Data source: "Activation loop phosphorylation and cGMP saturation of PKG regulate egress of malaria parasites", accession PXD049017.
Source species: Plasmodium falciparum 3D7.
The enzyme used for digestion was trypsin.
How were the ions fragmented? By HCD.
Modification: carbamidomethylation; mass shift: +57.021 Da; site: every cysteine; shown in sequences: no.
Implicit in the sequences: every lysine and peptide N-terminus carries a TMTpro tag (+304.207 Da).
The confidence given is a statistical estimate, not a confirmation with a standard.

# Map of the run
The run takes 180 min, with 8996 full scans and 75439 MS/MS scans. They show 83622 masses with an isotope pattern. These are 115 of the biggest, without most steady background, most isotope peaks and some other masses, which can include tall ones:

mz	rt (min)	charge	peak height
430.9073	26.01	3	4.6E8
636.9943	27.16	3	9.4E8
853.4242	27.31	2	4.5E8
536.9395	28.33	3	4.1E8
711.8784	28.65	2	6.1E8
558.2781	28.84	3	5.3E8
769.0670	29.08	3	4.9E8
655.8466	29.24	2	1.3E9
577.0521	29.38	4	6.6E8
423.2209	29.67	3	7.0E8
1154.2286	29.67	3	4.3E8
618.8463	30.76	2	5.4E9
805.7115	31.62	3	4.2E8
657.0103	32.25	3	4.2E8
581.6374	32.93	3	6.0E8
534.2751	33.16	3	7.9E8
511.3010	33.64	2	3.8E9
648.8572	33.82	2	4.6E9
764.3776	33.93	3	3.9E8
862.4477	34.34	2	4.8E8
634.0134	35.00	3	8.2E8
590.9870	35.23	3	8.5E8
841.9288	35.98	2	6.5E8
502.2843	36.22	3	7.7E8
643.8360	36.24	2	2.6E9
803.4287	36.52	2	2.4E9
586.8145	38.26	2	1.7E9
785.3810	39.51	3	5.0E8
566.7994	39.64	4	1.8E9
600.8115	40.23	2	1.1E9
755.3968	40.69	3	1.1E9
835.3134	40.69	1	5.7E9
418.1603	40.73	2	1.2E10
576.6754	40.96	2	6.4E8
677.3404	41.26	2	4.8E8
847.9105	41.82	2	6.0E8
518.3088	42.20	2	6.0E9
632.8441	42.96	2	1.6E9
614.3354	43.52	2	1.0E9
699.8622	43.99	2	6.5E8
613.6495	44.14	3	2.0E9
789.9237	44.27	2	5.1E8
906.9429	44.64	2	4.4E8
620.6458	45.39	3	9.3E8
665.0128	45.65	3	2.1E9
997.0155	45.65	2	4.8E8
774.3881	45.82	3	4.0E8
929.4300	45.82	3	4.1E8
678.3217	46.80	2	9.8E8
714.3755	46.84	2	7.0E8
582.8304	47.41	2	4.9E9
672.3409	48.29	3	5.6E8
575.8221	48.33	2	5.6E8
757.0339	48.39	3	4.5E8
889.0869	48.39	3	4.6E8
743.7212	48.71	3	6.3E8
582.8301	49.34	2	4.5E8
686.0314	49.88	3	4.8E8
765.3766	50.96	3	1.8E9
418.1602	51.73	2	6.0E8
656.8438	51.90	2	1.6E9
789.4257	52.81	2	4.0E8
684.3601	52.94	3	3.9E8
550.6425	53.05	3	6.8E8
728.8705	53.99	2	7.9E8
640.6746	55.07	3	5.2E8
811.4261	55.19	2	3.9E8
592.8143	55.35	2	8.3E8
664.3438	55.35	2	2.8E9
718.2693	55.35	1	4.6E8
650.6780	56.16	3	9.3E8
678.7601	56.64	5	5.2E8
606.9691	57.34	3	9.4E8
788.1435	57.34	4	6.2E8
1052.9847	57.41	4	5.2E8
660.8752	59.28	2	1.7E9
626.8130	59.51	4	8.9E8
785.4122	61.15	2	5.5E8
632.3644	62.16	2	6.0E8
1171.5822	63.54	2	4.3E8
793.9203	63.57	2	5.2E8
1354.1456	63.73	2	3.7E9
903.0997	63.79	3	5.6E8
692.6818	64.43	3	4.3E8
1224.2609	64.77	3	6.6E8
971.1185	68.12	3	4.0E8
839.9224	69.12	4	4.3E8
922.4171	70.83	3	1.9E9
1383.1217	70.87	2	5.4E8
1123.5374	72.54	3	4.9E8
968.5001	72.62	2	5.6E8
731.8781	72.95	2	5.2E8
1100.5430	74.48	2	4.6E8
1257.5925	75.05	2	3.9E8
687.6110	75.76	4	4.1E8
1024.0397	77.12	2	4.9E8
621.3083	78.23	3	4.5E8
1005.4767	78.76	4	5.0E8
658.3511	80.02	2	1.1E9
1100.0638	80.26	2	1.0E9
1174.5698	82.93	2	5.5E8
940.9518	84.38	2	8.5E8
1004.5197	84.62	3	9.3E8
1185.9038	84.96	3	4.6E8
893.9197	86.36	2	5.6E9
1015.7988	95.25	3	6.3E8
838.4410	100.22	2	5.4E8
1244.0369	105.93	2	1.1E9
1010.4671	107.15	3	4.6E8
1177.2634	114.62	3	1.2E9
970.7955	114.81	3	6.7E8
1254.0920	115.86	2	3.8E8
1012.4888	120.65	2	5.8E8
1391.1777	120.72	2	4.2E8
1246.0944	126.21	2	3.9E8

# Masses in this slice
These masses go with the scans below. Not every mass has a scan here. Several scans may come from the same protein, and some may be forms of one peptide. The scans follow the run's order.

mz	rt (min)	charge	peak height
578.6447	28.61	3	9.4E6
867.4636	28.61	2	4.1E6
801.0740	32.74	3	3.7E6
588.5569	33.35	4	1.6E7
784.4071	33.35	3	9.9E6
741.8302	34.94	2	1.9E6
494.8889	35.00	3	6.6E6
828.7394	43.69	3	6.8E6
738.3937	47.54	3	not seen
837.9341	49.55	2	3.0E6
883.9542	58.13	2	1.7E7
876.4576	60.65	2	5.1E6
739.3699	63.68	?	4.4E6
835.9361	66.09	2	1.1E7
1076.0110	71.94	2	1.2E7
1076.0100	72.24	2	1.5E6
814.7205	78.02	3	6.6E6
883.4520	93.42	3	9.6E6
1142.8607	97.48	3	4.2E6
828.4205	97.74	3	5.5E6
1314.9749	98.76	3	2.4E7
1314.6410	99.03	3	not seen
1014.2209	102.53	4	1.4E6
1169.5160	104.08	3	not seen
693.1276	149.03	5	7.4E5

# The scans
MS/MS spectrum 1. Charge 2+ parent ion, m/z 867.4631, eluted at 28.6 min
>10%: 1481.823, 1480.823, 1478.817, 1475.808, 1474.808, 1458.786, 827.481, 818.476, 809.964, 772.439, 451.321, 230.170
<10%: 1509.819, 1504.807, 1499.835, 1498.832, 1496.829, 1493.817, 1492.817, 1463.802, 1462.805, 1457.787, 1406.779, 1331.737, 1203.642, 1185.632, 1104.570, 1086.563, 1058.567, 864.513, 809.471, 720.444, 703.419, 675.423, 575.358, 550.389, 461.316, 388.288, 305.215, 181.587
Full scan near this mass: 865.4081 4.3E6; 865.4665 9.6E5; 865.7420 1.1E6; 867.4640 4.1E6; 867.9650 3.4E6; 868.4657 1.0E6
Best match: RNQS[+79.9663]ANEVK
Reliability: near certain, 99%
Not ruled out: none
Source protein: Uncharacterized protein (PF3D7_1134300, Q8II21)
Identified fragments: 451.321 -> y1, 550.389 -> y2, 864.513 -> y5, 461.316 -> b1, 575.358 -> b2, 703.419 -> b3, 772.439 -> b4-H3PO4, 1086.563 -> b7-H3PO4, 1185.632 -> b8-H3PO4, 675.423 -> a3, 818.476 -> parent-H3PO4²⁺, 305.215 -> whole tag

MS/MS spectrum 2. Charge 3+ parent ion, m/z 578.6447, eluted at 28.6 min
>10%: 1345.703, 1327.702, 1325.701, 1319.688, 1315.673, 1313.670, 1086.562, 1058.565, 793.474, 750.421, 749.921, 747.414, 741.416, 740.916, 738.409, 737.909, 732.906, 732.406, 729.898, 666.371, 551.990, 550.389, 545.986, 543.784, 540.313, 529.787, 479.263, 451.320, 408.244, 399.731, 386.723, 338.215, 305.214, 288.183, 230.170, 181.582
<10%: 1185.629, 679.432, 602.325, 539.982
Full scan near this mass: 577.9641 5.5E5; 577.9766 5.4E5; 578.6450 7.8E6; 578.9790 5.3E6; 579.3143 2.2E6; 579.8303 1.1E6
Best match: RNQS[+79.9663]ANEVK
Reliability: near certain, 99%
Not ruled out: none
Source protein: Uncharacterized protein (PF3D7_1134300, Q8II21)
Identified fragments: 451.320 -> y1, 550.389 -> y2, 679.432 -> y3, 793.474 -> y4, 288.183 -> b2²⁺, 386.723 -> b4-H3PO4²⁺, 479.263 -> b6-H3PO4²⁺, 1086.562 -> b7-H3PO4, 543.784 -> b7-H3PO4²⁺, 1185.629 -> b8-H3PO4, 545.986 -> parent-H3PO4³⁺, 305.214 -> whole tag

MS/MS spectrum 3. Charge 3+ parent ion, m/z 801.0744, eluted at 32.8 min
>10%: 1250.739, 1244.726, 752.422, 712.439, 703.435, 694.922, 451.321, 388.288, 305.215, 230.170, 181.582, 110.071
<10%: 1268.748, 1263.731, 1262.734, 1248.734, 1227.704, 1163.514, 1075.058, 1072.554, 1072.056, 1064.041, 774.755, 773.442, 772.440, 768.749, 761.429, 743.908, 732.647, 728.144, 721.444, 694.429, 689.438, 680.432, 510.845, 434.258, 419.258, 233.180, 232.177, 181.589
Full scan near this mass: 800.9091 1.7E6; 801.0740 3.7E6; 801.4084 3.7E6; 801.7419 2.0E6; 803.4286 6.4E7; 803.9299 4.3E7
Best match: ENQNEEDSS[+79.9663]TKK
Reliability: toss-up, 40%
Not ruled out: ENQNEEDS[+79.9663]STKK, long shot, 35%; ENQNEEDSST[+79.9663]KK, long shot, 15%
Source protein: Uncharacterized protein (PF3D7_1134300, Q8II21)
Identified fragments (best match): 451.321 -> y1, 434.258 -> b1, 1163.514 -> b7, 305.215 -> whole tag

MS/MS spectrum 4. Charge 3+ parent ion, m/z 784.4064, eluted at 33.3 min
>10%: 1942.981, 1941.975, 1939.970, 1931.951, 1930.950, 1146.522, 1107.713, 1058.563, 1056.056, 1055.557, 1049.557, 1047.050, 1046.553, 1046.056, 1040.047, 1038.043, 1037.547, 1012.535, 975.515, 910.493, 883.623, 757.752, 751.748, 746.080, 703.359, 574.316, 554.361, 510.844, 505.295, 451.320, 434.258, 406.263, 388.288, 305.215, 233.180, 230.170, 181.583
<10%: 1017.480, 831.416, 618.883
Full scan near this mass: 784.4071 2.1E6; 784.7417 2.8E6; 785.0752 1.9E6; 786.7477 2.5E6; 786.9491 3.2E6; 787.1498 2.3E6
Best match: EAS[+79.9663]EQGEESHKK
Reliability: near certain, 99%
Not ruled out: none
Source protein: Merozoite surface protein 4 (PF3D7_0207000, Q7KWJ2)
Identified fragments: 451.320 -> y1, 883.623 -> y2, 510.844 -> y3²⁺, 1107.713 -> y4, 554.361 -> y4²⁺, 618.883 -> y5²⁺, 434.258 -> b1, 505.295 -> b2, 910.493 -> y11-H3PO4²⁺, 574.316 -> b3-H3PO4, 703.359 -> b4-H3PO4, 831.416 -> b5-H3PO4, 1017.480 -> b7-H3PO4, 1146.522 -> b8-H3PO4, 406.263 -> a1, 751.748 -> parent-H3PO4³⁺, 305.215 -> whole tag

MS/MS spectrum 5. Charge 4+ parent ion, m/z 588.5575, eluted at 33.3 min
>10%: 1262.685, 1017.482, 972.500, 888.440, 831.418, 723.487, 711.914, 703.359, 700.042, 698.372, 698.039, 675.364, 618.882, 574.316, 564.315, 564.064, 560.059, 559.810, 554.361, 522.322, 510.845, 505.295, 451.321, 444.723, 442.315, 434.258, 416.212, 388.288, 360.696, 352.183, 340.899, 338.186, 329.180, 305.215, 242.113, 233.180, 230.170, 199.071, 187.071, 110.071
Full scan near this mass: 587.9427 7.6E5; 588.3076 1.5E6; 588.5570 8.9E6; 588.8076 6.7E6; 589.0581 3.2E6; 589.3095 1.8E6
Same neutral mass as scan 4, at another charge and at about the same time. The peaks in common include that scan's b1, b2, y1, y3²⁺, y4²⁺ and y5²⁺.
Best match: EAS[+79.9663]EQGEESHKK
Reliability: near certain, 99%
Not ruled out: none
Source protein: Merozoite surface protein 4 (PF3D7_0207000, Q7KWJ2)
Identified fragments: 451.321 -> y1, 442.315 -> y2²⁺, 510.845 -> y3²⁺, 340.899 -> y3³⁺, 554.361 -> y4²⁺, 618.882 -> y5²⁺, 711.914 -> y7²⁺, 434.258 -> b1, 505.295 -> b2, 574.316 -> b3-H3PO4, 703.359 -> b4-H3PO4, 831.418 -> b5-H3PO4, 888.440 -> b6-H3PO4, 1017.482 -> b7-H3PO4, 564.064 -> parent-H3PO4⁴⁺, 187.071 -> internal GE, 110.071 -> imm(H), 305.215 -> whole tag, 564.315 -> parent-H3PO4⁴⁺ M+1

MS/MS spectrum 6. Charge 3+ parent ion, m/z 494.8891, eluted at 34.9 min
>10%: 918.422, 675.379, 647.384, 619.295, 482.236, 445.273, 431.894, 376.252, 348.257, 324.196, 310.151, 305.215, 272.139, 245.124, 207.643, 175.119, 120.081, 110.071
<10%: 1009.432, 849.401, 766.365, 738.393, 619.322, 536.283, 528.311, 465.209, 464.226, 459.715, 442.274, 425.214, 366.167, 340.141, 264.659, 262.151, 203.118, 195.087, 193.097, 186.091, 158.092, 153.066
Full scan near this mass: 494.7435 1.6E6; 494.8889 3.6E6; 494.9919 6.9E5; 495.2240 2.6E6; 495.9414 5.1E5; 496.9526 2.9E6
Best match: ACT[+79.9663]FHGYSR
Reliability: near certain, 99%
Not ruled out: none
Source protein: Uncharacterized protein (PF3D7_1134300, Q8II21)
Identified fragments: 175.119 -> y1, 262.151 -> y2, 425.214 -> y3, 482.236 -> y4, 619.295 -> y5, 310.151 -> y5²⁺, 766.365 -> y6, 376.252 -> b1, 536.283 -> b2, 158.092 -> y1-NH3, 245.124 -> y2-NH3, 464.226 -> y4-H2O, 465.209 -> y4-NH3, 849.401 -> y7-H3PO4, 1009.432 -> y8-H3PO4, 619.322 -> b3-H3PO4, 348.257 -> a1, 195.087 -> internal HG, 110.071 -> imm(H), 120.081 -> imm(F), 305.215 -> whole tag

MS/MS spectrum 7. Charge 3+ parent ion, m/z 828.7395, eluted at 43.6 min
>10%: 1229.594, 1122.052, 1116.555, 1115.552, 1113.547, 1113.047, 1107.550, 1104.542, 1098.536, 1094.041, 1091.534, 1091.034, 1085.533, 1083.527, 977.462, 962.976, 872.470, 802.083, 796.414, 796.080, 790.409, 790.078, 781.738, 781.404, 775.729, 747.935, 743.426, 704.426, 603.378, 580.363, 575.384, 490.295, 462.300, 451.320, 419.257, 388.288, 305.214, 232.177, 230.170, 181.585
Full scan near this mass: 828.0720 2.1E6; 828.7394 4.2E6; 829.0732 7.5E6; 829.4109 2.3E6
Best match: NAITS[+79.9663]NNRNNEEYEK
Reliability: near certain, 98%
Not ruled out: none
Source protein: Uncharacterized protein (PF3D7_1134300, Q8II21)
Identified fragments: 451.320 -> y1, 580.363 -> y2, 743.426 -> y3, 872.470 -> y4, 1115.552 -> y6, 1229.594 -> y7, 419.257 -> b1, 490.295 -> b2, 603.378 -> b3, 704.426 -> b4, 1098.536 -> y6-NH3, 462.300 -> a2, 575.384 -> a3, 796.080 -> parent-H3PO4³⁺, 305.214 -> whole tag, 796.414 -> parent-H3PO4³⁺ M+1

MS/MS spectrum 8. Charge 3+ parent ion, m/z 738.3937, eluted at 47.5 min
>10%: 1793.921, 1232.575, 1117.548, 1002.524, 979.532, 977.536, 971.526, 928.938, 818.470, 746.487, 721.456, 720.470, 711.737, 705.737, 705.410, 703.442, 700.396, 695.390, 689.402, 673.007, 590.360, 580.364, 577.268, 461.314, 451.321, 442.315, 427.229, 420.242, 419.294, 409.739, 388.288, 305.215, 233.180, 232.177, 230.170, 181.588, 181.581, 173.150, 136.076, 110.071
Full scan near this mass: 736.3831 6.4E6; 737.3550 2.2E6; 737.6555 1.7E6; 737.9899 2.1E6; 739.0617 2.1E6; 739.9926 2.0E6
Best match: none found

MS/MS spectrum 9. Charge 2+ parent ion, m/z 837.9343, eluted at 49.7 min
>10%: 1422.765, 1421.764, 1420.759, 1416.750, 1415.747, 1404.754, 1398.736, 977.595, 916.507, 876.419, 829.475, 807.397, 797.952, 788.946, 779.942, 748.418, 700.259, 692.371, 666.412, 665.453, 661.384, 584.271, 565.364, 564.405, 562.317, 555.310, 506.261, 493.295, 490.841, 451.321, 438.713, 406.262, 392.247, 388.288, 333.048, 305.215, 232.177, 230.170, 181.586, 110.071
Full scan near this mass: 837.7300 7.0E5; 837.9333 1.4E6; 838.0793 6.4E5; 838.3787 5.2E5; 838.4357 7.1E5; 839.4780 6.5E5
Best match: TSS[+79.9663]VSYTNK
Reliability: near certain, 98%
Not ruled out: none
Source protein: Uncharacterized protein (PF3D7_1134300, Q8II21)
Identified fragments: 451.321 -> y1, 565.364 -> y2, 666.412 -> y3, 829.475 -> y4, 916.507 -> y5, 406.262 -> b1, 493.295 -> b2, 562.317 -> b3-H3PO4, 661.384 -> b4-H3PO4, 748.418 -> b5-H3PO4, 788.946 -> parent-H3PO4²⁺, 305.215 -> whole tag

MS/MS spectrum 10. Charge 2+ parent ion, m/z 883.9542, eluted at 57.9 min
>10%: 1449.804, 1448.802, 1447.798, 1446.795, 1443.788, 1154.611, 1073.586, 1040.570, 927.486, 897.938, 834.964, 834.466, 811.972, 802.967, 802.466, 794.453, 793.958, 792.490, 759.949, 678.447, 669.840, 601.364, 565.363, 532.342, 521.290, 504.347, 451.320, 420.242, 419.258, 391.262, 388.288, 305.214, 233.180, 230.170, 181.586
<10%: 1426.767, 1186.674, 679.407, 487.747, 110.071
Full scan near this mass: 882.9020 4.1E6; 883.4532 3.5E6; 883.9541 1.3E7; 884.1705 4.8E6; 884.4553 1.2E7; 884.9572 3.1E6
Best match: NIS[+79.9663]M[+15.9949]ENINK
Reliability: near certain, 99%
Not ruled out: none
Source protein: Uncharacterized protein (PF3D7_1134300, Q8II21)
Identified fragments: 451.320 -> y1, 565.363 -> y2, 678.447 -> y3, 792.490 -> y4, 419.258 -> b1, 532.342 -> b2, 601.364 -> b3-H3PO4, 391.262 -> a1, 504.347 -> a2, 834.964 -> parent-H3PO4²⁺, 305.214 -> whole tag

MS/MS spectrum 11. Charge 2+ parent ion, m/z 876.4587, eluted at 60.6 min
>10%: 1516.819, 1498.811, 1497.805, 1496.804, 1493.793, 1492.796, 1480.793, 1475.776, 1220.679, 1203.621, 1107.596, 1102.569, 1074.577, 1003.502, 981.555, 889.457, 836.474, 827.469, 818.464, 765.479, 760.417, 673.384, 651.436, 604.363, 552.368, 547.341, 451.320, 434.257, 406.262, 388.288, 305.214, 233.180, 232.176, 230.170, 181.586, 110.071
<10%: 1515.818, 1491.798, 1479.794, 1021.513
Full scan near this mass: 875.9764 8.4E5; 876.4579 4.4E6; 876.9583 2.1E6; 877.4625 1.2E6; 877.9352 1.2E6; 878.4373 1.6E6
Best match: ELGS[+79.9663]SENVTK
Reliability: very likely, 95%
Not ruled out: none
Source protein: Ribosome biogenesis protein BRX1, putative (PF3D7_0729400, Q8IBG5)
Identified fragments: 451.320 -> y1, 552.368 -> y2, 651.436 -> y3, 765.479 -> y4, 981.555 -> y6, 434.257 -> b1, 547.341 -> b2, 604.363 -> b3, 1107.596 -> y8-H3PO4, 1220.679 -> y9-H3PO4, 673.384 -> b4-H3PO4, 760.417 -> b5-H3PO4, 889.457 -> b6-H3PO4, 1003.502 -> b7-H3PO4, 1102.569 -> b8-H3PO4, 1203.621 -> b9-H3PO4, 406.262 -> a1, 827.469 -> parent-H3PO4²⁺, 305.214 -> whole tag

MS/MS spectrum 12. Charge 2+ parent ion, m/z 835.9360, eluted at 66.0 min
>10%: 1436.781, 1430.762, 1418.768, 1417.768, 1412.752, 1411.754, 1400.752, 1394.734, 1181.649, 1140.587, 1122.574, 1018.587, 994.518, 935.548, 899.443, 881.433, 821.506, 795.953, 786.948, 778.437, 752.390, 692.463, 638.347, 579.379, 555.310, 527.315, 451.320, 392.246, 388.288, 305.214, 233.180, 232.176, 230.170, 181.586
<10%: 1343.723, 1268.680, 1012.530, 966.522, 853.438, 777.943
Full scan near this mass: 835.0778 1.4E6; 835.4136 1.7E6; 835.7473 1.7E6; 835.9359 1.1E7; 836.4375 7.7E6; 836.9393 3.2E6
Best match: SYT[+79.9663]NELQK
Reliability: near certain, 99%
Not ruled out: none
Source protein: Uncharacterized protein (PF3D7_1134300, Q8II21)
Identified fragments: 451.320 -> y1, 579.379 -> y2, 692.463 -> y3, 821.506 -> y4, 935.548 -> y5, 392.246 -> b1, 555.310 -> b2, 1018.587 -> y6-H3PO4, 1181.649 -> y7-H3PO4, 638.347 -> b3-H3PO4, 752.390 -> b4-H3PO4, 881.433 -> b5-H3PO4, 994.518 -> b6-H3PO4, 1122.574 -> b7-H3PO4, 527.315 -> a2, 786.948 -> parent-H3PO4²⁺, 305.214 -> whole tag

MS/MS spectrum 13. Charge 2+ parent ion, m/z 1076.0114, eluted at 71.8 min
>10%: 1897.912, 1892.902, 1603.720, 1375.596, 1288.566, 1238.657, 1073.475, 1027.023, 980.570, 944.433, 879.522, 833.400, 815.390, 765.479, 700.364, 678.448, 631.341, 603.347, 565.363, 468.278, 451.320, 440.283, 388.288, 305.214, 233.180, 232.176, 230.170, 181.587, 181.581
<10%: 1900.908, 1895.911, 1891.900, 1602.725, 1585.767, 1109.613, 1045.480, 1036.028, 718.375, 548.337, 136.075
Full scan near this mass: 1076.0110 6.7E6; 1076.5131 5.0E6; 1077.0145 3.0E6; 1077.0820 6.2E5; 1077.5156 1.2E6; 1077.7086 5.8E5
Best match: YYS[+79.9663]DEETNSLNK
Reliability: near certain, 99%
Not ruled out: none
Source protein: Uncharacterized protein (PF3D7_1134300, Q8II21)
Identified fragments: 451.320 -> y1, 565.363 -> y2, 678.448 -> y3, 765.479 -> y4, 879.522 -> y5, 980.570 -> y6, 1109.613 -> y7, 1238.657 -> y8, 468.278 -> b1, 631.341 -> b2, 548.337 -> y2-NH3, 1585.767 -> y11-H3PO4, 700.364 -> b3-H3PO4, 815.390 -> b4-H3PO4, 944.433 -> b5-H3PO4, 1073.475 -> b6-H3PO4, 1288.566 -> b8-H3PO4, 1375.596 -> b9-H3PO4, 1602.725 -> b11-H3PO4, 440.283 -> a1, 603.347 -> a2, 1027.023 -> parent-H3PO4²⁺, 136.075 -> imm(Y), 305.214 -> whole tag, 1603.720 -> b11-H3PO4 M+1

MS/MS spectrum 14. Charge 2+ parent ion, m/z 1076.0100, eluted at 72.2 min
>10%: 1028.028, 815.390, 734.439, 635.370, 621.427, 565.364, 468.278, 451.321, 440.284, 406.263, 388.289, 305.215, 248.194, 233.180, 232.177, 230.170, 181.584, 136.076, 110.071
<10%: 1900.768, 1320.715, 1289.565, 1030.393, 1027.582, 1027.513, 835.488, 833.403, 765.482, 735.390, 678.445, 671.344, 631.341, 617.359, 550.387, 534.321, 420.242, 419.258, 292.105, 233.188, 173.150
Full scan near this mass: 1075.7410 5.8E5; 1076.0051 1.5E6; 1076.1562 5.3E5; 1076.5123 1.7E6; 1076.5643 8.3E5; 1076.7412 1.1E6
The same precursor as scan 13 and at about the same time. A modification may sit on another residue here, which would move the fragments between the two sites. Recurring here: scan 13's b1, b2, y1, y2, y3 and y4.
Best match: YYSDEET[+79.9663]NSLNK
Reliability: likely, 65%
Not ruled out: YYS[+79.9663]DEETNSLNK, long shot, 25%
Source protein: Uncharacterized protein (PF3D7_1134300, Q8II21)
Identified fragments (best match): 451.321 -> y1, 565.364 -> y2, 678.445 -> y3, 765.482 -> y4, 468.278 -> b1, 631.341 -> b2, 833.403 -> b4, 815.390 -> b4-H2O, 440.284 -> a1, 136.076 -> imm(Y), 305.215 -> whole tag

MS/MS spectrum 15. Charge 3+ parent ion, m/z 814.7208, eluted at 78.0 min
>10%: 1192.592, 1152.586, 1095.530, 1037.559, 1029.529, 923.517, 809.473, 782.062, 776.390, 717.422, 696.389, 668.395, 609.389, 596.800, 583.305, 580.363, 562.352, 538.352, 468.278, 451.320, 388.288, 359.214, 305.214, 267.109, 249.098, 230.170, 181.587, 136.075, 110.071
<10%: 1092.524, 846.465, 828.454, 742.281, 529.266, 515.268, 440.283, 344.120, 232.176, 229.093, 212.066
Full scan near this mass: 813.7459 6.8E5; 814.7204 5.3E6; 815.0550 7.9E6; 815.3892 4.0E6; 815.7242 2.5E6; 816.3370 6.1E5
Best match: YDILNNDYS[+79.9663]NEHEK
Reliability: near certain, 99%
Not ruled out: none
Source protein: Uncharacterized protein (PF3D7_1134300, Q8II21)
Identified fragments: 451.320 -> y1, 580.363 -> y2, 717.422 -> y3, 359.214 -> y3²⁺, 846.465 -> y4, 468.278 -> b1, 583.305 -> b2, 696.389 -> b3, 809.473 -> b4, 923.517 -> b5, 1037.559 -> b6, 1152.586 -> b7, 562.352 -> y2-H2O, 828.454 -> y4-H2O, 1029.529 -> y6-H3PO4, 515.268 -> y6-H3PO4²⁺, 1192.592 -> y7-H3PO4, 596.800 -> y7-H3PO4²⁺, 440.283 -> a1, 668.395 -> a3, 782.062 -> parent-H3PO4³⁺, 229.093 -> internal NN, 249.098 -> internal EH-H2O, 267.109 -> internal EH, 344.120 -> internal NND, 110.071 -> imm(H), 136.075 -> imm(Y), 305.214 -> whole tag

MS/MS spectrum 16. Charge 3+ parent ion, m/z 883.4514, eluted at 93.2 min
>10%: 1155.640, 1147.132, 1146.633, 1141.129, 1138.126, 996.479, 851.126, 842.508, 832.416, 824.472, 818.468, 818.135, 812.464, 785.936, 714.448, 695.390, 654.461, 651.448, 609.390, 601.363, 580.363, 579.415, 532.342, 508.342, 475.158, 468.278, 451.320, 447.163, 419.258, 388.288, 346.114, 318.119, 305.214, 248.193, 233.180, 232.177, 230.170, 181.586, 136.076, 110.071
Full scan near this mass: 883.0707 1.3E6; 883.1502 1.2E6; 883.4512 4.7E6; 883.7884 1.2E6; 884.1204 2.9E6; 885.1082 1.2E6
Best match: NLS[+79.9663]IQLS[+79.9663]KGEDDEK
Reliability: near certain, 99%
Not ruled out: none
Source protein: Uncharacterized protein (PF3D7_1134300, Q8II21)
Identified fragments: 451.320 -> y1, 580.363 -> y2, 695.390 -> y3, 996.479 -> y6, 419.258 -> b1, 532.342 -> b2, 601.363 -> b3-H3PO4, 714.448 -> b4-H3PO4, 842.508 -> b5-H3PO4, 305.214 -> whole tag

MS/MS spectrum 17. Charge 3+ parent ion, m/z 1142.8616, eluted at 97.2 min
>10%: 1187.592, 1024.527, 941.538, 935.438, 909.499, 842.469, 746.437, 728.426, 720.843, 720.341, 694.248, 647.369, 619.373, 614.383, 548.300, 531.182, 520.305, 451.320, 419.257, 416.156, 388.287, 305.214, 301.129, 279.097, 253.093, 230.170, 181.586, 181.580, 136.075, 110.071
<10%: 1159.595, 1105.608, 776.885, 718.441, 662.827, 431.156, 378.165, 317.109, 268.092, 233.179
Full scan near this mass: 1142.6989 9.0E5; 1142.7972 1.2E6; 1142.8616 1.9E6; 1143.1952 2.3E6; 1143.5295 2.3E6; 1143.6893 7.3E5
Best match: NEVVYDYHDISNDATS[+79.9663]DYVNNYK
Reliability: toss-up, 40%
Not ruled out: NEVVYDYHDIS[+79.9663]NDATSDYVNNYK, long shot, 20%; NEVVYDYHDISNDATSDY[+79.9663]VNNYK, long shot, 20%; NEVVYDYHDISNDAT[+79.9663]SDYVNNYK, long shot, 20%
Source protein: Uncharacterized protein (PF3D7_1134300, Q8II21)
Identified fragments (best match): 451.320 -> y1, 614.383 -> y2, 728.426 -> y3, 842.469 -> y4, 941.538 -> y5, 419.257 -> b1, 548.300 -> b2, 647.369 -> b3, 746.437 -> b4, 909.499 -> b5, 1024.527 -> b6, 1187.592 -> b7, 662.827 -> b8²⁺, 720.341 -> b9²⁺, 776.885 -> b10²⁺, 520.305 -> a2, 619.373 -> a3, 718.441 -> a4, 1159.595 -> a7, 253.093 -> internal HD, 279.097 -> internal YD, 301.129 -> internal YH, 317.109 -> internal SND, 378.165 -> internal VYD, 416.156 -> internal DYH, 531.182 -> internal DYHD, 110.071 -> imm(H), 136.075 -> imm(Y), 305.214 -> whole tag, 720.843 -> b9²⁺ M+1

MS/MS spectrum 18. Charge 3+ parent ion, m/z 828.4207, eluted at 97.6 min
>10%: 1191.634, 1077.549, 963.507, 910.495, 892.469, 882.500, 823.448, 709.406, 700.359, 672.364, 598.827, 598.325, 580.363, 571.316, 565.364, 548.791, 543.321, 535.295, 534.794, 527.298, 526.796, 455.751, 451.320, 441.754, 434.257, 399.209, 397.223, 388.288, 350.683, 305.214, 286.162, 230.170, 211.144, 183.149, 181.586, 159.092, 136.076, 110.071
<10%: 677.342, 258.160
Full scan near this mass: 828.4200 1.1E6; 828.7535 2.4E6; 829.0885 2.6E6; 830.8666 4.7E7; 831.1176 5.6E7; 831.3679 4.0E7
Best match: EHEPLWVINAS[+79.9663]NEEK
Reliability: near certain, 99%
Not ruled out: none
Source protein: Uncharacterized protein (PF3D7_1134300, Q8II21)
Identified fragments: 451.320 -> y1, 580.363 -> y2, 709.406 -> y3, 823.448 -> y4, 434.257 -> b1, 571.316 -> b2, 286.162 -> b2²⁺, 700.359 -> b3, 350.683 -> b3²⁺, 399.209 -> b4²⁺, 910.495 -> b5, 455.751 -> b5²⁺, 548.791 -> b6²⁺, 598.325 -> b7²⁺, 963.507 -> y6-H3PO4, 1077.549 -> y7-H3PO4, 543.321 -> a2, 672.364 -> a3, 882.500 -> a5, 183.149 -> internal PL-CO, 211.144 -> internal PL, 397.223 -> internal PLW, 110.071 -> imm(H), 159.092 -> imm(W), 305.214 -> whole tag, 598.827 -> b7²⁺ M+1

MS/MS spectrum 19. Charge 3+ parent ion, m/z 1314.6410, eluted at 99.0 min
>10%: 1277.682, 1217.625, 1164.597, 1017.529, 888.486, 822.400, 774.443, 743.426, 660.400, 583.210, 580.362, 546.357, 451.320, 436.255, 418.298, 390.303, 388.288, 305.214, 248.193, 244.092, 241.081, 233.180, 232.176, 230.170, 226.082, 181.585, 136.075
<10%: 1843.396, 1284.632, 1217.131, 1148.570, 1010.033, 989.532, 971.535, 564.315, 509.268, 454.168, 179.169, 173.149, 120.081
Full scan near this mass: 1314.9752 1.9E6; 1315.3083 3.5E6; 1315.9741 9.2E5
Best match: IQNNNEFISEQADIENIRNS[+79.9663]QEEVYEK
Reliability: toss-up, 50%
Not ruled out: IQNNNEFIS[+79.9663]EQADIENIRNSQEEVYEK, toss-up, 45%
Source protein: Uncharacterized protein (PF3D7_1134300, Q8II21)
Identified fragments (best match): 451.320 -> y1, 580.362 -> y2, 743.426 -> y3, 971.535 -> y5, 418.298 -> b1, 546.357 -> b2, 660.400 -> b3, 774.443 -> b4, 888.486 -> b5, 1017.529 -> b6, 1164.597 -> b7, 1277.682 -> b8, 1217.131 -> b18²⁺, 390.303 -> a1, 989.532 -> a6, 226.082 -> internal NE-H2O, 244.092 -> internal NE, 120.081 -> imm(F), 136.075 -> imm(Y), 305.214 -> whole tag, 1217.625 -> b18²⁺ M+1

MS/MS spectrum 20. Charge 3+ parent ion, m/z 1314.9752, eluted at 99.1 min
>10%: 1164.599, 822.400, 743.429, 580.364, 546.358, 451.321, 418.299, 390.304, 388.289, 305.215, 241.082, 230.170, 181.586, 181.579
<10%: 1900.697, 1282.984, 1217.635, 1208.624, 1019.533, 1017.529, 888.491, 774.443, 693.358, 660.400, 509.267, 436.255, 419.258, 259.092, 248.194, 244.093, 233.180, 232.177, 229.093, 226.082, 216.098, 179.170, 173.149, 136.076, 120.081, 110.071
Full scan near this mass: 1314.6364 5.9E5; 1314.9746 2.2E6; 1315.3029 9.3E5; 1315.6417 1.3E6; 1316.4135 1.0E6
Best match: IQNNNEFIS[+79.9663]EQADIENIRNSQEEVYEK at M+1
Reliability: toss-up, 55%
Not ruled out: IQNNNEFISEQADIENIRNS[+79.9663]QEEVYEK at M+1, long shot, 30%; other, long shot, 15%
Source protein: Uncharacterized protein (PF3D7_1134300, Q8II21)
Identified fragments (best match): 451.321 -> y1, 580.364 -> y2, 743.429 -> y3, 418.299 -> b1, 546.358 -> b2, 660.400 -> b3, 774.443 -> b4, 888.491 -> b5, 1017.529 -> b6, 1164.599 -> b7, 1019.533 -> y14-NH3²⁺, 390.304 -> a1, 120.081 -> imm(F), 136.076 -> imm(Y), 305.215 -> whole tag

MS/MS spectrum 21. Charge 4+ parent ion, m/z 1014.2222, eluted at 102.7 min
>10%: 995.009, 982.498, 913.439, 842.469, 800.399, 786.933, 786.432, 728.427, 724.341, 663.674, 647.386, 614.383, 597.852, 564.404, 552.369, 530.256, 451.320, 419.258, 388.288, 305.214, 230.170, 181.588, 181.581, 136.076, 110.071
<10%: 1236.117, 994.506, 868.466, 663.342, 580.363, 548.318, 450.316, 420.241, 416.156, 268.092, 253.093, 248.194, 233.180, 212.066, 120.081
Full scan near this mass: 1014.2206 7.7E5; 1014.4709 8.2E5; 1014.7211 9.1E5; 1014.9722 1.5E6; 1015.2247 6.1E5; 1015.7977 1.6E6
Best match: DKNEVVYDYHDIS[+79.9663]NDATS[+79.9663]DYVNNYK
Reliability: long shot, 20%
Not ruled out: DKNEVVYDYHDISNDAT[+79.9663]S[+79.9663]DYVNNYK, long shot, 10%; DKNEVVYDYHDIS[+79.9663]NDAT[+79.9663]SDYVNNYK, long shot, 10%; DKNEVVYDYHDIS[+79.9663]NDATSDY[+79.9663]VNNYK, long shot, 10%; other, toss-up, 50%
Source protein: Uncharacterized protein (PF3D7_1134300, Q8II21), if the peptide is right
Identified fragments (best match): 451.320 -> y1, 614.383 -> y2, 728.427 -> y3, 842.469 -> y4, 420.241 -> b1, 548.318 -> b4²⁺, 597.852 -> b5²⁺, 647.386 -> b6²⁺, 786.432 -> b8²⁺, 253.093 -> internal HD, 416.156 -> internal DYH, 110.071 -> imm(H), 136.076 -> imm(Y), 305.214 -> whole tag, 786.933 -> b8²⁺ M+1

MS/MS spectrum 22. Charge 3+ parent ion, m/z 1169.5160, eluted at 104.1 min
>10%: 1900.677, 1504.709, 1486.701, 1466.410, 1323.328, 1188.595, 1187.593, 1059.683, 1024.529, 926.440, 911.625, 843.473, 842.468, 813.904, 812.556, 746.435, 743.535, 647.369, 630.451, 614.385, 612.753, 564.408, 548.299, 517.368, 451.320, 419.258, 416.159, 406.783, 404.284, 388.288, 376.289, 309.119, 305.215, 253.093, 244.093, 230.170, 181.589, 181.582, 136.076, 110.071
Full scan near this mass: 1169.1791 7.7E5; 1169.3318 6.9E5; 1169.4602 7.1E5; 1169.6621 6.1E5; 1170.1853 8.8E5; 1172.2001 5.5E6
Best match: NEVVYDYHDIS[+79.9663]NDATS[+79.9663]DYVNNYK
Reliability: long shot, 25%
Not ruled out: NEVVYDYHDISNDATS[+79.9663]DY[+79.9663]VNNYK, long shot, 15%; NEVVYDYHDIS[+79.9663]NDATSDY[+79.9663]VNNYK, long shot, 15%; NEVVYDYHDISNDAT[+79.9663]S[+79.9663]DYVNNYK, long shot, 10%; other, long shot, 35%
Source protein: Uncharacterized protein (PF3D7_1134300, Q8II21), if the peptide is right
Identified fragments (best match): 451.320 -> y1, 614.385 -> y2, 842.468 -> y4, 419.258 -> b1, 548.299 -> b2, 647.369 -> b3, 746.435 -> b4, 1024.529 -> b6, 1187.593 -> b7, 416.159 -> internal DYH, 110.071 -> imm(H), 136.076 -> imm(Y), 305.215 -> whole tag, 1188.595 -> b7 M+1

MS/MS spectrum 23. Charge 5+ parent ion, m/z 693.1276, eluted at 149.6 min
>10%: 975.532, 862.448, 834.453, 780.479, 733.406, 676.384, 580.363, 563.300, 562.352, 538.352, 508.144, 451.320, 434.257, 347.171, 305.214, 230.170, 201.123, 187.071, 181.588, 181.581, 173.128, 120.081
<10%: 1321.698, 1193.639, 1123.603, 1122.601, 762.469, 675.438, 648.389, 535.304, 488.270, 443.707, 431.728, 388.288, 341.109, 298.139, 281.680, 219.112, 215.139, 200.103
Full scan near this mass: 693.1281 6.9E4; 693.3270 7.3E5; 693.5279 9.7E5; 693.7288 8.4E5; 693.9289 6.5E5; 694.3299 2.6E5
Best match: no reliable match

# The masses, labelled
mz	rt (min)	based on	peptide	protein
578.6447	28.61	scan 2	RNQS[+79.9663]ANEVK	Uncharacterized protein (Q8II21)
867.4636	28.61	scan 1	RNQS[+79.9663]ANEVK	Uncharacterized protein (Q8II21)
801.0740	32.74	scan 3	ENQNEEDSS[+79.9663]TKK (site uncertain)	Uncharacterized protein (Q8II21)
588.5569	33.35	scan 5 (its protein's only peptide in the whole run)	EAS[+79.9663]EQGEESHKK	Merozoite surface protein 4 (Q7KWJ2) (rests on one peptide)
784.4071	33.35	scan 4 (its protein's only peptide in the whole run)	EAS[+79.9663]EQGEESHKK	Merozoite surface protein 4 (Q7KWJ2) (rests on one peptide)
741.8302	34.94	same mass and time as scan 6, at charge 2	ACT[+79.9663]FHGYSR	Uncharacterized protein (Q8II21)
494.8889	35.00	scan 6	ACT[+79.9663]FHGYSR	Uncharacterized protein (Q8II21)
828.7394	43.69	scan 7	NAITS[+79.9663]NNRNNEEYEK	Uncharacterized protein (Q8II21)
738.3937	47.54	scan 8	not assigned	-
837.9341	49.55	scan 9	TSS[+79.9663]VSYTNK	Uncharacterized protein (Q8II21)
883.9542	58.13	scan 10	NIS[+79.9663]M[+15.9949]ENINK	Uncharacterized protein (Q8II21)
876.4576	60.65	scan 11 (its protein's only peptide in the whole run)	ELGS[+79.9663]SENVTK	Ribosome biogenesis protein BRX1, putative (Q8IBG5) (rests on one peptide)
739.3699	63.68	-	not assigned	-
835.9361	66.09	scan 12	SYT[+79.9663]NELQK	Uncharacterized protein (Q8II21)
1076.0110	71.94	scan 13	YYS[+79.9663]DEETNSLNK	Uncharacterized protein (Q8II21)
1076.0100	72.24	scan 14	YYSDEET[+79.9663]NSLNK (site uncertain)	Uncharacterized protein (Q8II21)
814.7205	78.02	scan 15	YDILNNDYS[+79.9663]NEHEK	Uncharacterized protein (Q8II21)
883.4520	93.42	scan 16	NLS[+79.9663]IQLS[+79.9663]KGEDDEK	Uncharacterized protein (Q8II21)
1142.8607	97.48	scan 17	NEVVYDYHDISNDATS[+79.9663]DYVNNYK (site uncertain)	Uncharacterized protein (Q8II21)
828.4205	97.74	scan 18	EHEPLWVINAS[+79.9663]NEEK	Uncharacterized protein (Q8II21)
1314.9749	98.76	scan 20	IQNNNEFIS[+79.9663]EQADIENIRNSQEEVYEK at M+1 (site uncertain)	Uncharacterized protein (Q8II21)
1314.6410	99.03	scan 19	IQNNNEFISEQADIENIRNS[+79.9663]QEEVYEK (site uncertain)	Uncharacterized protein (Q8II21)
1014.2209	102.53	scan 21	DKNEVVYDYHDIS[+79.9663]NDATS[+79.9663]DYVNNYK (only a guess)	Uncharacterized protein (Q8II21), if the peptide is right
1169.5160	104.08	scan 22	NEVVYDYHDIS[+79.9663]NDATS[+79.9663]DYVNNYK (only a guess)	Uncharacterized protein (Q8II21), if the peptide is right
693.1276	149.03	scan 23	not assigned	-

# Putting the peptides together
- Scans 1, 2, 3, 6, 7, 9, 10, 12, 13, 14, 15, 16, 17, 18, 19 and 20: 13 peptides of Uncharacterized protein (PF3D7_1134300, Q8II21). These scans cover residues 32-45, 82-104, 500-513, 525-533, 630-637, 733-747, 801-809, 914-922, 1309-1350, 1643-1654, 1811-1819 and 1889-1900 of its 2227 residues. Scans 21 and 22 may belong here too.